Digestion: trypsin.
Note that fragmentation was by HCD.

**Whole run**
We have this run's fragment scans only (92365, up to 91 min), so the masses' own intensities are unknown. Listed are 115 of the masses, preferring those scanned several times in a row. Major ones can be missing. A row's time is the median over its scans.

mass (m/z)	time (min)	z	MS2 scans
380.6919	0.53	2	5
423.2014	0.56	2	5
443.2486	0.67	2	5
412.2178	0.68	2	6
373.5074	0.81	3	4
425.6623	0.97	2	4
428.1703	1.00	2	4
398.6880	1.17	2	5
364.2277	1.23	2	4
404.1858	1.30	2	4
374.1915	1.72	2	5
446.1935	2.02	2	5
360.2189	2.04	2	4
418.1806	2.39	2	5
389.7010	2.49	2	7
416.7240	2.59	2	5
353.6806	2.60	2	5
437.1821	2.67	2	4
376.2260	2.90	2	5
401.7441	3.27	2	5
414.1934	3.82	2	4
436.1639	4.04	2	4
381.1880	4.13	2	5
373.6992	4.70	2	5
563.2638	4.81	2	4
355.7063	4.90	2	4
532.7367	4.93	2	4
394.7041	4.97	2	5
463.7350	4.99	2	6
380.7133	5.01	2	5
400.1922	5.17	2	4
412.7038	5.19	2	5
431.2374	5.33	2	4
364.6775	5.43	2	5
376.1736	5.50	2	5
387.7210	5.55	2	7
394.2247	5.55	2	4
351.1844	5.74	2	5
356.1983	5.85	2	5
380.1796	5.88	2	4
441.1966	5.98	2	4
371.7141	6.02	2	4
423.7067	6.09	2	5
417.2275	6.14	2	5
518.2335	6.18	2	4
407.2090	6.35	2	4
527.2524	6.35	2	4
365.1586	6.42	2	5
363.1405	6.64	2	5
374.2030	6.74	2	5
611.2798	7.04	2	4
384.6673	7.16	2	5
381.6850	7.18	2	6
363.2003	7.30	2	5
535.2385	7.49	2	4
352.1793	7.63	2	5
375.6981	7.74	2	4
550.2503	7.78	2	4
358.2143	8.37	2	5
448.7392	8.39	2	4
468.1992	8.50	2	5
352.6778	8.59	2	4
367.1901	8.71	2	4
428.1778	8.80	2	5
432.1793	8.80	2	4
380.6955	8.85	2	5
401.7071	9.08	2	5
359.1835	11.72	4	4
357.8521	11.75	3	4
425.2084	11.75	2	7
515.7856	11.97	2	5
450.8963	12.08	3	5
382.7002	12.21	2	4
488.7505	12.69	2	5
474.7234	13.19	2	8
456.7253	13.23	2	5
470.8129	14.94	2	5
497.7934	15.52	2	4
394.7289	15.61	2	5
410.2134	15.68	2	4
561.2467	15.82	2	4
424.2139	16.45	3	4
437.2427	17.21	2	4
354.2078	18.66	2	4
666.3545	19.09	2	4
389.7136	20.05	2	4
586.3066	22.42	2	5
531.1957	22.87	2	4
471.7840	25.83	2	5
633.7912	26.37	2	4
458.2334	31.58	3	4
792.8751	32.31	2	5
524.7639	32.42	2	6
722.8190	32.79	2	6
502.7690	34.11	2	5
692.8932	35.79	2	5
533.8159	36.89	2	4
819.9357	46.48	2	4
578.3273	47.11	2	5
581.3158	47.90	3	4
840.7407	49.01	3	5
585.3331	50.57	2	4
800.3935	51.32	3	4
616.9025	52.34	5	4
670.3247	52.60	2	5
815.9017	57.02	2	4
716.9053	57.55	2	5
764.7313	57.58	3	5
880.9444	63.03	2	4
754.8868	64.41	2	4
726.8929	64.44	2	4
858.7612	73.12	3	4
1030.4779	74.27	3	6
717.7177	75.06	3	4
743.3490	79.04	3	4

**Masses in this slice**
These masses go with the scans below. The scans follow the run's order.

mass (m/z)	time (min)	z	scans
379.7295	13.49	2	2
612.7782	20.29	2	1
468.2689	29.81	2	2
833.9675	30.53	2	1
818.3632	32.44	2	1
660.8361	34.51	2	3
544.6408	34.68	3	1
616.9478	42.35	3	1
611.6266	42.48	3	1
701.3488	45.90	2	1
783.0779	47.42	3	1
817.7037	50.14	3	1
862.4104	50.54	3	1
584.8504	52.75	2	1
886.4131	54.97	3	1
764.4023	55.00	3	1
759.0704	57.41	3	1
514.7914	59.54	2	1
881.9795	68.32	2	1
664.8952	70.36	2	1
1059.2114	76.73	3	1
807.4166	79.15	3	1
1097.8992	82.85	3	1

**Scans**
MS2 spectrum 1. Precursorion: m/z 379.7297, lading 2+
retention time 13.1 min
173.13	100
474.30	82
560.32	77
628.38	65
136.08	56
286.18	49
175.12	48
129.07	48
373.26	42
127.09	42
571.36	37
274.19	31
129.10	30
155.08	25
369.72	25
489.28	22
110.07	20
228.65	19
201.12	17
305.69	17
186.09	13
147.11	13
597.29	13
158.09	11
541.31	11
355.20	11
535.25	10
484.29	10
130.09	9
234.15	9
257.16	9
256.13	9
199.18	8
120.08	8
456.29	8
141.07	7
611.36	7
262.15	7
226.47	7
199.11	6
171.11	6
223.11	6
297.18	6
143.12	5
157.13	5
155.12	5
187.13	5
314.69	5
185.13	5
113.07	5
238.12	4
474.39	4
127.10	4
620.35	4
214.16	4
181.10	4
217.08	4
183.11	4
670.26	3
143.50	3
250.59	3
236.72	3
Interpretation: no reliable match

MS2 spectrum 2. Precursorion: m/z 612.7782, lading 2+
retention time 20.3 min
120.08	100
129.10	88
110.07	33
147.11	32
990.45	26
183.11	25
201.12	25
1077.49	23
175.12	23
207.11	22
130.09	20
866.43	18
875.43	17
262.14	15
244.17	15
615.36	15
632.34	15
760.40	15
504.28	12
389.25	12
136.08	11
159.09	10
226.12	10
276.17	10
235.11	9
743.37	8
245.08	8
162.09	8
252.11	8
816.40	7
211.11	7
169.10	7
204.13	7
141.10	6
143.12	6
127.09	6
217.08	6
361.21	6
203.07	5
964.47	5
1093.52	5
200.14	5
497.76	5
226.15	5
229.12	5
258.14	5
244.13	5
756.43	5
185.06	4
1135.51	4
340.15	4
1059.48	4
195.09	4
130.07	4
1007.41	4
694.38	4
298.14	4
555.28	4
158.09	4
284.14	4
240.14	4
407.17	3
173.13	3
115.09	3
Interpretation: FSDDQQDITR 99%
Identified fragments:
- 120.08: imm. F
- 990.45: y8
- 1077.49: y9
- 175.12: y1
- 207.11: a2
- 875.43: y7
- 632.34: y5
- 760.40: y6
- 504.28: y4
- 389.25: y3
- 276.17: y2
- 235.11: b2
- 743.37: y6-NH3
- 1059.48: y9-H2O
- 158.09: y1-NH3

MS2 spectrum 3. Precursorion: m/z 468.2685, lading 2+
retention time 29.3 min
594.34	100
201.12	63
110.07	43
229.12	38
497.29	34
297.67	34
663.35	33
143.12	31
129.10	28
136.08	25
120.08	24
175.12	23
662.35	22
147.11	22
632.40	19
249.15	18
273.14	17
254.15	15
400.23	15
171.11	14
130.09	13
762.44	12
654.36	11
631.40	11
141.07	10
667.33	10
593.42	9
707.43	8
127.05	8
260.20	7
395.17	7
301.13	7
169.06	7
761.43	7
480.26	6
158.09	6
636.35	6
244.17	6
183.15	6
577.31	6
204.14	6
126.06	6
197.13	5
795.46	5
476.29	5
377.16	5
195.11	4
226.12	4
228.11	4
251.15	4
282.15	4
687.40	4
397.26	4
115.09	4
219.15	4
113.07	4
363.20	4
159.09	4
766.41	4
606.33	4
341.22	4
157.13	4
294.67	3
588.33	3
Interpretation: DIIPPPQR 85%; another sequence or form 15%
Identified fragments:
- 594.34: y5
- 201.12: a2
- 229.12: b2
- 497.29: y4
- 297.67: y5++
- 175.12: y1
- 249.15: y4++
- 400.23: y3
- 707.43: y6
- 480.26: y4-NH3
- 158.09: y1-NH3
- 577.31: y5-NH3
- 195.11: internal PP
- 226.12: internal PQ

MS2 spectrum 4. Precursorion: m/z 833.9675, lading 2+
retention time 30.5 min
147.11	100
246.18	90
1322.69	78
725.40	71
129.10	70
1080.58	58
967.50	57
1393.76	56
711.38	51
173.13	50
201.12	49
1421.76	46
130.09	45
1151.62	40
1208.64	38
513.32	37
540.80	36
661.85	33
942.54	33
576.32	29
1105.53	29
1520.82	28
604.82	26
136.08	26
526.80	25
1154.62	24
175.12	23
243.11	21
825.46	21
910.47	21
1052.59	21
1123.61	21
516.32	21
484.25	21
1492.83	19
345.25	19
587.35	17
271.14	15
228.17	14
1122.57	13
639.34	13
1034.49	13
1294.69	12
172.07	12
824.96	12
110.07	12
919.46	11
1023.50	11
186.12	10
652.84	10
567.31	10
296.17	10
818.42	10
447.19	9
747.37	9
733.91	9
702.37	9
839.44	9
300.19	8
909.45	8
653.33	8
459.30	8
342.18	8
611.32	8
Interpretation: SIVGRPDGGAGLAGNVVK 99%
Identified fragments:
- 147.11: y1
- 246.18: y2
- 1322.69: b15
- 725.40: b7
- 129.10: y1-H2O
- 1080.58: b12
- 967.50: b11
- 1393.76: a16
- 711.38: b16++
- 173.13: a2
- 201.12: b2
- 1421.76: b16
- 130.09: y1-NH3
- 1151.62: b13
- 1208.64: b14
- 513.32: b5
- 540.80: b12++
- 661.85: b15++
- 942.54: y11
- 576.32: b13++
- 1520.82: b17
- 604.82: b14++
- 1154.62: y13
- 243.11: internal AGN
- 825.46: precursor-NH3++
- 910.47: b10
- 1052.59: a12
- 516.32: y5
- 484.25: b11++
- 1492.83: a17
- 345.25: y3
- 587.35: y6
- 271.14: internal GNV
- 228.17: y2-H2O
- 1294.69: a15
- 172.07: internal GN
- 824.96: precursor-H2O++
- 652.84: b15-H2O++
- 567.31: b13-H2O++
- 733.91: y16++
- 702.37: b16-H2O++
- 839.44: b9
- 300.19: b3
- 653.33: b15-NH3++
- 459.30: y4
- 342.18: internal AGNV

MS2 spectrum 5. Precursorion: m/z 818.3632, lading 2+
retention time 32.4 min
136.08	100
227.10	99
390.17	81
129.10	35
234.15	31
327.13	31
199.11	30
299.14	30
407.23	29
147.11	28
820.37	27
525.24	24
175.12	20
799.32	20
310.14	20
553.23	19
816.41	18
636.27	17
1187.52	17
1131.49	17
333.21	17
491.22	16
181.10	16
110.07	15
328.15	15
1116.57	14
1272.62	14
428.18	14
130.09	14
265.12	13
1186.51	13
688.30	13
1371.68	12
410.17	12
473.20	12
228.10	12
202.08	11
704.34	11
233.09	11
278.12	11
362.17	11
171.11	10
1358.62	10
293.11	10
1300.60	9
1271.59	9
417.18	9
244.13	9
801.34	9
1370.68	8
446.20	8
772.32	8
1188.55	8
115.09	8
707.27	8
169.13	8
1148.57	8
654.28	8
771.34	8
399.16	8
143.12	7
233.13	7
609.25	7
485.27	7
Interpretation: YNGGIDTEESYPYK 90%
Identified fragments:
- 136.08: imm. Y
- 129.10: y1-H2O
- 407.23: y3
- 147.11: y1
- 1131.49: y9
- 130.09: y1-NH3
- 278.12: b2
- 1358.62: y12

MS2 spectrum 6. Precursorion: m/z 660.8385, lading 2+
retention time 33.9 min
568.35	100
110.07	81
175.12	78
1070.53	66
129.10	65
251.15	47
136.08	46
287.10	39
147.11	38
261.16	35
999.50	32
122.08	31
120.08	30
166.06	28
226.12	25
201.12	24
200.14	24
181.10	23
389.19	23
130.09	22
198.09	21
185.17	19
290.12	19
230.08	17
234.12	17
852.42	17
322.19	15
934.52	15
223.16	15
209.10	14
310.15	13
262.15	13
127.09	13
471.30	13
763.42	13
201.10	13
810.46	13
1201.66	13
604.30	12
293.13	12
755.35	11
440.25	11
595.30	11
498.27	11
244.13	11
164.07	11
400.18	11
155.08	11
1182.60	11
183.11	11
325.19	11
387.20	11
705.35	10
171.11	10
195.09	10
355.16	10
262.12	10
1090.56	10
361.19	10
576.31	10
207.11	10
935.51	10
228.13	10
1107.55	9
Interpretation: IHAFFSNLESR 99%
Identified fragments:
- 110.07: imm. H
- 175.12: y1
- 1070.53: y9
- 251.15: b2
- 999.50: y8
- 120.08: imm. F
- 852.42: y7
- 223.16: a2
- 262.15: y2
- 604.30: y10++
- 595.30: y10-H2O++
- 705.35: y6

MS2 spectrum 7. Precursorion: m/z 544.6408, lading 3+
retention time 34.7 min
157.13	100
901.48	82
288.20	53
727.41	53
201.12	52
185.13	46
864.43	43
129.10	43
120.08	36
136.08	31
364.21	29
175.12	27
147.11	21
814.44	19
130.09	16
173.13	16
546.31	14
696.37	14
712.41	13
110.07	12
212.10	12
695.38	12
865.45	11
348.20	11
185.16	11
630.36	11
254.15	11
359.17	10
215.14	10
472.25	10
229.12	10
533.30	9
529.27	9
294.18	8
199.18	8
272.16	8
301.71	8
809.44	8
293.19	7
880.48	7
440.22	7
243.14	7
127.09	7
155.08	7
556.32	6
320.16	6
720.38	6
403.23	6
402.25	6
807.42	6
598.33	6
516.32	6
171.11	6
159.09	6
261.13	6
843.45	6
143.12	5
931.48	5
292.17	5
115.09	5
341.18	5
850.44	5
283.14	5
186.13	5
Interpretation: KKPYIASMGVYVFK selected as M+1 80%; another sequence or form 20%
Identified fragments:
- 129.10: b2++
- 120.08: imm. F
- 136.08: imm. Y
- 147.11: y1
- 130.09: y1-NH3
- 712.41: y6
- 695.38: y6-NH3
- 348.20: y6-NH3++
- 294.18: y2
- 556.32: y4
- 843.45: y7

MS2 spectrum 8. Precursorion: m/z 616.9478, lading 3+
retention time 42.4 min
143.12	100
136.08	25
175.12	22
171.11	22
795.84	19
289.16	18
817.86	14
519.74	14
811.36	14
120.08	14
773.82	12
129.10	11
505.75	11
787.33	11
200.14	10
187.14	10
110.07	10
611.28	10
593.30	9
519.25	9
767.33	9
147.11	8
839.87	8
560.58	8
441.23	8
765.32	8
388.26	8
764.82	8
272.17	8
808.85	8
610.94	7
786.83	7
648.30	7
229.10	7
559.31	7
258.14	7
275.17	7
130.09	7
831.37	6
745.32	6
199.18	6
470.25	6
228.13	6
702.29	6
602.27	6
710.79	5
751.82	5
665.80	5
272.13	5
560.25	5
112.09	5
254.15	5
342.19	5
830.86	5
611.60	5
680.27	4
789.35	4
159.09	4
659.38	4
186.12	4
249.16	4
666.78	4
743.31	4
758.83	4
Interpretation: GITINTATVEYETENR and a calcium ion in place of two protons (+37.947 Da), position not fixed by the fragments 40%; another sequence or form 60%
Identified fragments:
- 143.12: a2
- 136.08: imm. Y
- 175.12: y1
- 171.11: b2
- 289.16: y2
- 811.36: y6
- 200.14: internal IN-CO
- 611.28: precursor-NH3+++
- 519.25: y4
- 839.87: y14++
- 560.58: y14+++ 13C
- 610.94: precursor-H2O+++
- 648.30: y5
- 228.13: internal IN
- 560.25: y14+++
- 112.09: imm. R-NH3
- 254.15: b3-H2O
- 830.86: y14-H2O++
- 789.35: y13++
- 666.78: y11-H2O++

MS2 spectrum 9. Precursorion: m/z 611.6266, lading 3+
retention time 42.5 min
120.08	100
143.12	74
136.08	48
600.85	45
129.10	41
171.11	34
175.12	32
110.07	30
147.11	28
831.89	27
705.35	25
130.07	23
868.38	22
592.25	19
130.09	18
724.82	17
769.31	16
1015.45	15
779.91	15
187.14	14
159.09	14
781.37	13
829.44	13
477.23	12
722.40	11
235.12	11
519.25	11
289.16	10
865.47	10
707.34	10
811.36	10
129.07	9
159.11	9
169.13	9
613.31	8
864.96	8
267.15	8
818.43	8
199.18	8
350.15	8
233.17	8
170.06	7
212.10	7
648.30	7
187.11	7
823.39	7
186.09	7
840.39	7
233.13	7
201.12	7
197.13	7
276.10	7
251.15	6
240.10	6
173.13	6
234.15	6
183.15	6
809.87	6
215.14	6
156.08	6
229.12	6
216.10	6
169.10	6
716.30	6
Interpretation: GITINTATVEYETENR + a sodium ion in place of a proton (+21.982 Da) (site open) 90%
Identified fragments:
- 143.12: a2
- 136.08: imm. Y
- 171.11: b2
- 175.12: y1
- 831.89: y14++
- 724.82: y12++
- 781.37: y13++
- 519.25: y4
- 289.16: y2
- 811.36: y6
- 648.30: y5
- 716.30: y12-NH3++

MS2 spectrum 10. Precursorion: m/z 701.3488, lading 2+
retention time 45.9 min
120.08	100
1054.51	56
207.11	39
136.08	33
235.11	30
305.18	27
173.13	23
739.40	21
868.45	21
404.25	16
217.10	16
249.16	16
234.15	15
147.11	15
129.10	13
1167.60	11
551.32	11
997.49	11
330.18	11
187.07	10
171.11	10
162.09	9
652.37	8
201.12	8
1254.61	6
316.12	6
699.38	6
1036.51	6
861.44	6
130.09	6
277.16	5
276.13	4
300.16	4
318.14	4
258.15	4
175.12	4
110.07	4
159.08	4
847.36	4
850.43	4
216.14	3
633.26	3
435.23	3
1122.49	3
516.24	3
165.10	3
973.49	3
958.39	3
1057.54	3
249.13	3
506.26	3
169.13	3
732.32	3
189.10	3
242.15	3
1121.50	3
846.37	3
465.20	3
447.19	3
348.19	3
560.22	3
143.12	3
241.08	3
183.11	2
Interpretation: FSLGEESTFVASK 99%
Identified fragments:
- 120.08: imm. F
- 1054.51: y10
- 207.11: a2
- 235.11: b2
- 305.18: y3
- 173.13: internal SL-CO
- 739.40: y7
- 868.45: y8
- 404.25: y4
- 217.10: b2-H2O
- 234.15: y2
- 147.11: y1
- 129.10: y1-H2O
- 1167.60: y11
- 551.32: y5
- 997.49: y9
- 330.18: b3-H2O
- 187.07: internal GE
- 171.11: internal LG
- 652.37: y6
- 201.12: internal SL
- 316.12: internal GEE
- 1036.51: y10-H2O
- 130.09: y1-NH3
- 300.16: internal LGE
- 258.15: internal SLG
- 159.08: internal AS
- 850.43: y8-H2O
- 216.14: y2-H2O
- 435.23: internal STFV
- 249.13: internal TF
- 732.32: b7-H2O
- 465.20: internal ESTF
- 348.19: b3
- 143.12: internal LG-CO
- 183.11: internal SL-H2O

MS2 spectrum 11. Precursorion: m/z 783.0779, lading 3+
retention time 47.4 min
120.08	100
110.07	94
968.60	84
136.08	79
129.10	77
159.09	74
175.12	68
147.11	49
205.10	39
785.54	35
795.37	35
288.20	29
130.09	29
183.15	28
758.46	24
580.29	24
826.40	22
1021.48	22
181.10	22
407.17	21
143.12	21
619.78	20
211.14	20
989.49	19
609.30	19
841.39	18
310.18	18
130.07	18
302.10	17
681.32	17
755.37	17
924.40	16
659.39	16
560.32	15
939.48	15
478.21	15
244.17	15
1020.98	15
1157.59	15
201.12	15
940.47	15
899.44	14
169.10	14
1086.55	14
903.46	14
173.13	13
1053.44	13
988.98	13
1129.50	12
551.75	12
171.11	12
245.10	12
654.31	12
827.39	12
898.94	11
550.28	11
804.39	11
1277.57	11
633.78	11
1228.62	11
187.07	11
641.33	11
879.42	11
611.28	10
Interpretation: ADDISGFHANTHIPVVIGSQLR 75%; another sequence or form 25%
Identified fragments:
- 120.08: imm. F
- 110.07: imm. H
- 968.60: y9
- 175.12: y1
- 288.20: y2
- 302.10: b3
- 681.32: b13-H2O++
- 560.32: y5
- 1129.50: b11
- 633.78: b12++
- 187.07: b2
Probably mixed in: FGVPM[Oxidation]GYGGPHAAFLATSQEYK, 3+, precursor 782.04. Ions: y1 147.11, b2 205.10, y2 310.18, y5 654.31, y7 826.40, y8 939.48, y9 1086.55, y10 1157.59, y11 1228.62

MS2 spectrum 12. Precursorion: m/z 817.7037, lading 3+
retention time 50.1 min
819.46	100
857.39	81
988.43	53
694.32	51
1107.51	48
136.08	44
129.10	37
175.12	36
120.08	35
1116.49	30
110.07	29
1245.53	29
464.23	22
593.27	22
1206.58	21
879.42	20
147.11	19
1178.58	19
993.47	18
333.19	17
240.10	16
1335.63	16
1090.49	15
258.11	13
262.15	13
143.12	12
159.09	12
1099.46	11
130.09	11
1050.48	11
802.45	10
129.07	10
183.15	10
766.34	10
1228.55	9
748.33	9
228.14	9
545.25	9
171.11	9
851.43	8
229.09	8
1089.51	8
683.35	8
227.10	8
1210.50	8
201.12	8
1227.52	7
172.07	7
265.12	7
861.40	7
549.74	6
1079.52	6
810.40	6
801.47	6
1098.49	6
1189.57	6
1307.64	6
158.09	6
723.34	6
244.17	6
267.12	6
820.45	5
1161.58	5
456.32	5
Interpretation: EYRDTTLNGGVEQMYTEMASR 99%
Identified fragments:
- 857.39: y7
- 988.43: y8
- 694.32: y6
- 1107.51: b10
- 136.08: imm. Y
- 175.12: y1
- 1116.49: y9
- 1245.53: y10
- 464.23: y4
- 593.27: y5
- 1206.58: b11
- 879.42: b7
- 1178.58: a11
- 993.47: b8
- 333.19: y3
- 240.10: internal EQ-H2O
- 1335.63: b12
- 1090.49: b10-NH3
- 258.11: internal EQ
- 262.15: y2
- 1099.46: y9-NH3
- 1050.48: b9
- 766.34: b6
- 748.33: b6-H2O
- 228.14: internal LN
- 545.25: b10-H2O++
- 851.43: a7
- 229.09: internal NGG
- 1089.51: b10-H2O
- 1227.52: y10-H2O
- 172.07: internal NG
- 265.12: a2
- 549.74: y9-H2O++
- 1079.52: a10
- 158.09: y1-NH3
- 723.34: b13-H2O++

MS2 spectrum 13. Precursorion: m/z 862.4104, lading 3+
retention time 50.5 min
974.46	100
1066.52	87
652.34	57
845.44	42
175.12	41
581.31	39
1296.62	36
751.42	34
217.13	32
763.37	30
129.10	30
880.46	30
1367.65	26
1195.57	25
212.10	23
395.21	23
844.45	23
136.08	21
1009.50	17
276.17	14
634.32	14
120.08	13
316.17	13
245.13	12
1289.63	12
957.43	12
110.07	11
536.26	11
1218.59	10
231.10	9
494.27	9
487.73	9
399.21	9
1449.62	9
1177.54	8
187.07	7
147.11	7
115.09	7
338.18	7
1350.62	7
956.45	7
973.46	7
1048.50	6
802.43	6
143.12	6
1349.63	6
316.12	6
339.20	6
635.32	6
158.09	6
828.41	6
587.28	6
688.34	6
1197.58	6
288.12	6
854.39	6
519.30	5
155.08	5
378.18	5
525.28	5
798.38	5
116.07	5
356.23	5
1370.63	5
Interpretation: KLNYDEPNPFATEGEEVASVGYR 99%
Identified fragments:
- 974.46: b8
- 1066.52: y10
- 652.34: y6
- 175.12: y1
- 581.31: y5
- 1296.62: y12
- 751.42: y7
- 217.13: internal PF-CO
- 763.37: b6
- 880.46: y8
- 1367.65: y13
- 1195.57: y11
- 212.10: internal PN
- 395.21: y3
- 136.08: imm. Y
- 1009.50: y9
- 634.32: b5
- 120.08: imm. F
- 316.17: internal PFA
- 245.13: internal PF
- 1289.63: b11
- 957.43: b8-NH3
- 536.26: b9++
- 1218.59: b10
- 231.10: internal TE
- 494.27: y4
- 487.73: b8++
- 187.07: internal EG
- 338.18: y2
- 1350.62: y13-NH3
- 956.45: b8-H2O
- 1048.50: y10-H2O
- 1349.63: y13-H2O
- 316.12: internal EGE
- 339.20: b3-NH3
- 635.32: y6-NH3
- 158.09: y1-NH3
- 288.12: internal TEG
- 519.30: b4
- 378.18: y3-NH3
- 356.23: b3

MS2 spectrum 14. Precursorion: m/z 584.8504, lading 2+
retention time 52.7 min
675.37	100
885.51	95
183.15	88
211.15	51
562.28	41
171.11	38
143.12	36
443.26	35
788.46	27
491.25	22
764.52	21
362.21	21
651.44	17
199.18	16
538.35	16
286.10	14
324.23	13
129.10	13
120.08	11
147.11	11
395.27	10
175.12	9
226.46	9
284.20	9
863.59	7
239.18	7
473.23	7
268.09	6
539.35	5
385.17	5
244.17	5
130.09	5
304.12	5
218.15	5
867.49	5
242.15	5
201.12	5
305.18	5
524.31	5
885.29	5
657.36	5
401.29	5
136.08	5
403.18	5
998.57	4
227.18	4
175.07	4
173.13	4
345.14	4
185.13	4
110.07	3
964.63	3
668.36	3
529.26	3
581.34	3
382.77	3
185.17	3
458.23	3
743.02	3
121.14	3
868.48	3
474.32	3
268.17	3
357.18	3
Interpretation: GLIPLLAEGSAK 50%; GLIPILAEGSAK 50%
The I/L forms fit the peaks equally well.
Identified fragments under the best match:
- 675.37: y7
- 885.51: y9
- 183.15: internal IP-CO
- 211.15: internal IP
- 562.28: y6
- 171.11: b2
- 143.12: a2
- 443.26: y9++
- 788.46: y8
- 491.25: y5
- 362.21: y4
- 199.18: internal LI-CO
- 324.23: internal LIP
- 129.10: y1-H2O
- 147.11: y1
- 395.27: internal PLLA
- 284.20: b3
- 473.23: y5-H2O
- 130.09: y1-NH3
- 218.15: y2
- 867.49: y9-H2O
- 201.12: y2-NH3
- 305.18: y3
- 524.31: internal PLLAE
- 657.36: y7-H2O
- 227.18: internal LI
- 345.14: internal AEGS
- 185.13: internal LA
- 868.48: y9-NH3

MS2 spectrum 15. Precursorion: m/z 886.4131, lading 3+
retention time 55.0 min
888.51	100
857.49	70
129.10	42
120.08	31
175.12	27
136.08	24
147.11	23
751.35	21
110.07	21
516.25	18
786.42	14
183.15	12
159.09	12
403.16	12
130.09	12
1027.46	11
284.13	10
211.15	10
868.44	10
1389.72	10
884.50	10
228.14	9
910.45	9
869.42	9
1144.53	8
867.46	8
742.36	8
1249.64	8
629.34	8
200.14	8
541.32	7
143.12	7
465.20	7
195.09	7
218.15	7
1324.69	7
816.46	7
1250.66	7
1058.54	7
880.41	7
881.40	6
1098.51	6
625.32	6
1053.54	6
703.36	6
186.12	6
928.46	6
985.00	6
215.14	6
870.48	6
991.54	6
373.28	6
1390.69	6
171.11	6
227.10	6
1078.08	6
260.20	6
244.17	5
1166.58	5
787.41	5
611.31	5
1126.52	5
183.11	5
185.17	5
Interpretation: AYHEQLSVSEITNSAFEPSSMMAK 90%
Identified fragments:
- 129.10: y1-H2O
- 120.08: imm. F
- 136.08: imm. Y
- 147.11: y1
- 751.35: y7
- 110.07: imm. H
- 130.09: y1-NH3
- 1027.46: y9
- 910.45: b8-H2O
- 1144.53: b10
- 742.36: b6
- 200.14: y2-H2O
- 218.15: y2
- 880.41: precursor-H2O+++
- 1098.51: y10
- 928.46: b8
- 1126.52: b10-H2O

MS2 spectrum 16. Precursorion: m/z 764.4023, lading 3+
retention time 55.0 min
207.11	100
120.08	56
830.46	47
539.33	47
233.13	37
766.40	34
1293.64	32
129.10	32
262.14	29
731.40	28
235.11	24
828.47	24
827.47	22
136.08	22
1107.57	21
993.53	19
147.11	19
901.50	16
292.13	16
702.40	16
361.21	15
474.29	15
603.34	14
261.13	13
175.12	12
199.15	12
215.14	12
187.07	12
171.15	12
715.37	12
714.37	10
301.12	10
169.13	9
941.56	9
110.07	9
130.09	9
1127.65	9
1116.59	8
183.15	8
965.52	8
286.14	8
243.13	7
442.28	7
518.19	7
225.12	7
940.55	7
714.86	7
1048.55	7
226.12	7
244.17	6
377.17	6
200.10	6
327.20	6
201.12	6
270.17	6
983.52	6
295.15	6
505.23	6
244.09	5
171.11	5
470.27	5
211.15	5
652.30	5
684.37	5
Interpretation: M[Oxidation]IPTKPMVVETFAQYPPLGR 85%; another sequence or form 15%
Identified fragments:
- 120.08: imm. F
- 830.46: y7
- 539.33: y5
- 233.13: a2
- 136.08: imm. Y
- 901.50: y8
- 702.40: y6
- 261.13: b2
- 175.12: y1
- 442.28: y4
- 1048.55: y9
- 327.20: internal PTK
- 270.17: y5++
- 684.37: b6
Probably mixed in: SFGENYVQELVDK, 2+, precursor 764.37. Ions: y1 147.11, b2 235.11, y2 262.14, b3 292.13, y3 361.21, y4 474.29, y5 603.34, y6 731.40, y8 993.53, y9 1107.57, y11 1293.64

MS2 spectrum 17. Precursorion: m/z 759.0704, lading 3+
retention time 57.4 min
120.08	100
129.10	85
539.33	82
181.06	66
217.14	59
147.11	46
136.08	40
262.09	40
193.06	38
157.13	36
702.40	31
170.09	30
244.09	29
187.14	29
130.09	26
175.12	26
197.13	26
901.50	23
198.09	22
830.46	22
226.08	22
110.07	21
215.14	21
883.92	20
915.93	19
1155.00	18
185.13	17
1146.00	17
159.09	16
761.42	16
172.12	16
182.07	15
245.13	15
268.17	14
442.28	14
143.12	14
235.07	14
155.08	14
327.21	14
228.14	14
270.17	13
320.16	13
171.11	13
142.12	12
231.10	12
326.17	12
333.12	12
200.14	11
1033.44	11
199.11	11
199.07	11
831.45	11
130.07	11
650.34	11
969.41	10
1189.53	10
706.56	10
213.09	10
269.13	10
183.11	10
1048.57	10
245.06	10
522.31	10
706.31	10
Relative to scan 16, the neutral mass is about 16.00 Da lighter. Recurring here: scan 16's y1, y4, y5, y5++, y6, y7, y8 and y9. Moved by the same mass: that scan's b2 to 245.13.
Interpretation: MIPTKPMVVETFAQYPPLGR 90%
Identified fragments:
- 120.08: imm. F
- 539.33: y5
- 217.14: a2
- 136.08: imm. Y
- 702.40: y6
- 175.12: y1
- 901.50: y8
- 830.46: y7
- 245.13: b2
- 268.17: internal PLG
- 442.28: y4
- 270.17: y5++
- 320.16: internal TFA
- 1048.57: y9
- 522.31: y5-NH3

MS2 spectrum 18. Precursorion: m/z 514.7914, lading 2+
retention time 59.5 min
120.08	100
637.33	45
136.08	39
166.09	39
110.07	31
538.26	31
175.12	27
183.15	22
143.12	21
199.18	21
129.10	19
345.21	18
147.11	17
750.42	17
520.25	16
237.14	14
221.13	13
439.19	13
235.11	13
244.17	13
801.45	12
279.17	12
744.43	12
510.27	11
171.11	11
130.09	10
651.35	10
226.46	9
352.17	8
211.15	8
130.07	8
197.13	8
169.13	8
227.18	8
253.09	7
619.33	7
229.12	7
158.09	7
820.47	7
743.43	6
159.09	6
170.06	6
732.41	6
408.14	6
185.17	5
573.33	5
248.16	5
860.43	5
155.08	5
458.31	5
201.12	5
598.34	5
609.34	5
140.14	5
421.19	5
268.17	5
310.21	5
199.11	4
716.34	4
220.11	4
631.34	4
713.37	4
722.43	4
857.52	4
Interpretation: VHDSVVLIF 99%
Identified fragments:
- 120.08: imm. F
- 637.33: b6
- 166.09: y1
- 110.07: imm. H
- 538.26: b5
- 199.18: internal LI-CO
- 750.42: b7
- 520.25: b5-H2O
- 237.14: b2
- 439.19: b4
- 279.17: y2
- 510.27: a5
- 352.17: b3
- 227.18: internal LI
- 253.09: internal HD
- 619.33: b6-H2O
- 732.41: b7-H2O
- 609.34: a6
- 421.19: b4-H2O
- 722.43: a7

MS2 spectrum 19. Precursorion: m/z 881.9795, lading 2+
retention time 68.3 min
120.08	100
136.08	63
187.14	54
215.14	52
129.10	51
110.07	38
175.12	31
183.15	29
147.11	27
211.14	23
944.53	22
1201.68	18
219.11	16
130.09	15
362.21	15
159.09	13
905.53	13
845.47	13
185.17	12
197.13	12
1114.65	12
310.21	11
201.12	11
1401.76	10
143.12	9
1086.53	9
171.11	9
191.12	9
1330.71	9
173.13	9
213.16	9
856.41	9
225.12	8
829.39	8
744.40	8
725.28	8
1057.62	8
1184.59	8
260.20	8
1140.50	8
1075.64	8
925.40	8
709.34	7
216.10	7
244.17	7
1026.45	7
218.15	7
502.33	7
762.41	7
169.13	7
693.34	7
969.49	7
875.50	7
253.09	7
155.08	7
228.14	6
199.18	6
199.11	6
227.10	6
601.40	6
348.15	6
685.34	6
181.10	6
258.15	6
Interpretation: TLFAESGIVEDVEIIK 99%
Identified fragments:
- 120.08: imm. F
- 187.14: a2
- 215.14: b2
- 129.10: y1-H2O
- 147.11: y1
- 944.53: y8
- 1201.68: y11
- 219.11: internal FA
- 130.09: y1-NH3
- 362.21: b3
- 845.47: y7
- 185.17: internal IV-CO
- 197.13: b2-H2O
- 1114.65: y10
- 1401.76: y13
- 143.12: internal GI-CO
- 171.11: internal GI
- 191.12: internal FA-CO
- 1330.71: y12
- 213.16: internal IV
- 1057.62: y9
- 260.20: y2
- 502.33: y4
- 601.40: y5
- 258.15: internal SGI

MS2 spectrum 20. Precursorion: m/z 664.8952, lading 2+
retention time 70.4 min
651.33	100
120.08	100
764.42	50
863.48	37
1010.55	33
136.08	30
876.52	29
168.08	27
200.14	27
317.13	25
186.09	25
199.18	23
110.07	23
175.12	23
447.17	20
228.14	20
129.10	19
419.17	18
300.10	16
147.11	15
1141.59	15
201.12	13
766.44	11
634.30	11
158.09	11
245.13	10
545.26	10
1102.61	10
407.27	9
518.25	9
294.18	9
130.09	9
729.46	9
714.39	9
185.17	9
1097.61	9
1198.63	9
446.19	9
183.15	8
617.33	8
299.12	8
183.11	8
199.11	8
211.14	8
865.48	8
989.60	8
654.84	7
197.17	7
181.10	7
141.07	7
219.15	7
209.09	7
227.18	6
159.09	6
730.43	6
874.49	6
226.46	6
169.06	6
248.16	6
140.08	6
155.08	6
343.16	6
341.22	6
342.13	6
Interpretation: EPLIFEVQLLK 90%
Identified fragments:
- 120.08: imm. F
- 876.52: y7
- 129.10: y1-H2O
- 147.11: y1
- 130.09: y1-NH3
- 729.46: y6
- 199.11: a2
- 989.60: y8
- 209.09: b2-H2O
Probably mixed in: QGMFVIPFMTR, 2+, precursor 663.84. Ions: y1 175.12, b2 186.09, b3 317.13, y5 651.33, y6 764.42, y7 863.48, y8 1010.55, y9 1141.59

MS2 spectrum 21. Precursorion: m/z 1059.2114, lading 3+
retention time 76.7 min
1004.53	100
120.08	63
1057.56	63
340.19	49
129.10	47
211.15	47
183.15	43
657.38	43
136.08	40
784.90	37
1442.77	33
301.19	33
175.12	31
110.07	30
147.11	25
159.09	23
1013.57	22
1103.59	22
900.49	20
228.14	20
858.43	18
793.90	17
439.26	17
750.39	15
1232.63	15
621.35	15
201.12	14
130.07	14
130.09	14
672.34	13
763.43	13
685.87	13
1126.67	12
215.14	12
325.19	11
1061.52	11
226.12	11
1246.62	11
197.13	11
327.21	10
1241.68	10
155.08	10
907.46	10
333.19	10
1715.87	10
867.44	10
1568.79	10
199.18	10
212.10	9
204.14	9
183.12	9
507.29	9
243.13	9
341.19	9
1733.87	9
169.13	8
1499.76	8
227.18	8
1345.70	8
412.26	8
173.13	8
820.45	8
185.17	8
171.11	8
Interpretation: LNVLHWHIIDEESFPLEVPSYPNLWK 99%
Identified fragments:
- 1004.53: y8
- 120.08: imm. F
- 340.19: internal PLE
- 129.10: y1-H2O
- 211.15: internal PL
- 183.15: internal PL-CO
- 657.38: y5
- 136.08: imm. Y
- 784.90: b13-H2O++
- 1442.77: y12
- 110.07: imm. H
- 147.11: y1
- 159.09: imm. W
- 1013.57: b8
- 1103.59: y9
- 900.49: b7
- 228.14: b2
- 858.43: b14-H2O++
- 793.90: b13++
- 439.26: internal PLEV
- 750.39: b12++
- 1232.63: y10
- 621.35: b10++
- 130.09: y1-NH3
- 763.43: b6
- 685.87: b11++
- 1126.67: b9
- 215.14: internal LE-CO
- 325.19: internal PNL
- 197.13: internal VP
- 327.21: b3
- 1241.68: b10
- 907.46: y7
- 333.19: y2
- 1715.87: b14-H2O
- 867.44: b14++
- 1568.79: b13-H2O
- 199.18: internal II-CO
- 212.10: internal PN
- 507.29: b8++
- 243.13: internal LE
- 1733.87: b14
- 169.13: internal VP-CO
- 1499.76: b12
- 227.18: internal II
- 1345.70: y11
- 820.45: y6

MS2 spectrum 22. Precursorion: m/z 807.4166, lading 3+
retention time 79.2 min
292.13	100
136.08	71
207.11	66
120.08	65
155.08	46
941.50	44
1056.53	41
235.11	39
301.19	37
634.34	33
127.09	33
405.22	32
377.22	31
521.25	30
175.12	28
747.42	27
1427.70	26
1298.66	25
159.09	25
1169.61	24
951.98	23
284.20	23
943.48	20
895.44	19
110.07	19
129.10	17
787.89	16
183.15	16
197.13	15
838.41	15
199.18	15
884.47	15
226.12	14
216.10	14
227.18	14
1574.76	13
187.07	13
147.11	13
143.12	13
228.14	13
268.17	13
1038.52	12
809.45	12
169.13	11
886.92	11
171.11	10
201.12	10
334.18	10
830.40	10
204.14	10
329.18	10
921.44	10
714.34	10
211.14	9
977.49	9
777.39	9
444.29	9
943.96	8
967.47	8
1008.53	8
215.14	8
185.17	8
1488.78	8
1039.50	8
Interpretation: AYGLILNTFEELDGHLLSQMR 99%
Identified fragments:
- 292.13: b3
- 136.08: imm. Y
- 207.11: a2
- 120.08: imm. F
- 941.50: y8
- 1056.53: y9
- 235.11: b2
- 634.34: y5
- 405.22: b4
- 377.22: a4
- 521.25: y4
- 175.12: y1
- 747.42: y6
- 1427.70: y12
- 1298.66: y11
- 1169.61: y10
- 951.98: y16++
- 284.20: internal GLI
- 895.44: y15++
- 110.07: imm. H
- 787.89: y13++
- 838.41: y14++
- 199.18: internal LI-CO
- 884.47: y7
- 216.10: internal NT
- 227.18: internal LI
- 1574.76: y13
- 143.12: internal GL-CO
- 228.14: internal LN
- 1038.52: y9-H2O
- 886.92: y15-NH3++
- 171.11: internal GL
- 201.12: internal LS
- 334.18: internal YGL
- 329.18: internal LNT
- 1039.50: y9-NH3

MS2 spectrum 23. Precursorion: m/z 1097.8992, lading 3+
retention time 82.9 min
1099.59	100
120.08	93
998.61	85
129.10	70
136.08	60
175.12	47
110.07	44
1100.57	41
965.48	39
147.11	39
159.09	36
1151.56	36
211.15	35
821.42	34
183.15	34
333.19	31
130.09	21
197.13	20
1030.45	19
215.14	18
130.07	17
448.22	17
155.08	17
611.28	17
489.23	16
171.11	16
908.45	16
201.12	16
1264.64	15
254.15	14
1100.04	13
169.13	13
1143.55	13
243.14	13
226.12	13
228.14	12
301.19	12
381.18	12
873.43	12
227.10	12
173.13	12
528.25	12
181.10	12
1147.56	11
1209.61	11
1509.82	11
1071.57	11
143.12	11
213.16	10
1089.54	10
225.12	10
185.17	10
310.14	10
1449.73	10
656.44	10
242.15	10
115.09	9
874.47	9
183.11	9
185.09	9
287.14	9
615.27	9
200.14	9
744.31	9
Interpretation: KGFPLIVSGVPPDAFSETGQLWGSPLYDWK 90%
Identified fragments:
- 120.08: imm. F
- 998.61: b10
- 129.10: y1-H2O
- 136.08: imm. Y
- 965.48: y8
- 147.11: y1
- 159.09: imm. W
- 1151.56: y9
- 821.42: y6
- 333.19: b3
- 130.09: y1-NH3
- 448.22: y3
- 611.28: y4
- 489.23: internal PLYD
- 908.45: y7
- 1264.64: y10
- 254.15: internal GVP
- 381.18: internal PPDA
- 528.25: internal PPDAF
- 1147.56: y20++
- 310.14: internal PPD
- 1449.73: y12
- 287.14: internal TGQ

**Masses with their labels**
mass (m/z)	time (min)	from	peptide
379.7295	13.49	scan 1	not assigned
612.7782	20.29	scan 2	FSDDQQDITR
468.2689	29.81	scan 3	DIIPPPQR
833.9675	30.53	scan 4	SIVGRPDGGAGLAGNVVK
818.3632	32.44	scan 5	YNGGIDTEESYPYK
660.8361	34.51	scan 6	IHAFFSNLESR
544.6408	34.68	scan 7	KKPYIASMGVYVFK selected as M+1 (uncertain)
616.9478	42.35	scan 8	GITINTATVEYETENR + a calcium ion in place of two protons (+37.947 Da) (site open) (only a guess)
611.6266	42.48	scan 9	GITINTATVEYETENR + a sodium ion in place of a proton (+21.982 Da) (site open)
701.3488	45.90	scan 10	FSLGEESTFVASK
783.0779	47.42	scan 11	ADDISGFHANTHIPVVIGSQLR (uncertain)
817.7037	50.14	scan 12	EYRDTTLNGGVEQMYTEMASR
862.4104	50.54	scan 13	KLNYDEPNPFATEGEEVASVGYR
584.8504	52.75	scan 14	GLIPLLAEGSAK (I or L uncertain)
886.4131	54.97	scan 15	AYHEQLSVSEITNSAFEPSSMMAK
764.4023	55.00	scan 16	M[Oxidation]IPTKPMVVETFAQYPPLGR
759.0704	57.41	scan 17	MIPTKPMVVETFAQYPPLGR
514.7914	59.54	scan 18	VHDSVVLIF
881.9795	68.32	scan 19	TLFAESGIVEDVEIIK
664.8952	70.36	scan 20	EPLIFEVQLLK
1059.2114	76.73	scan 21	LNVLHWHIIDEESFPLEVPSYPNLWK
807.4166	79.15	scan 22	AYGLILNTFEELDGHLLSQMR
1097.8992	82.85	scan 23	KGFPLIVSGVPPDAFSETGQLWGSPLYDWK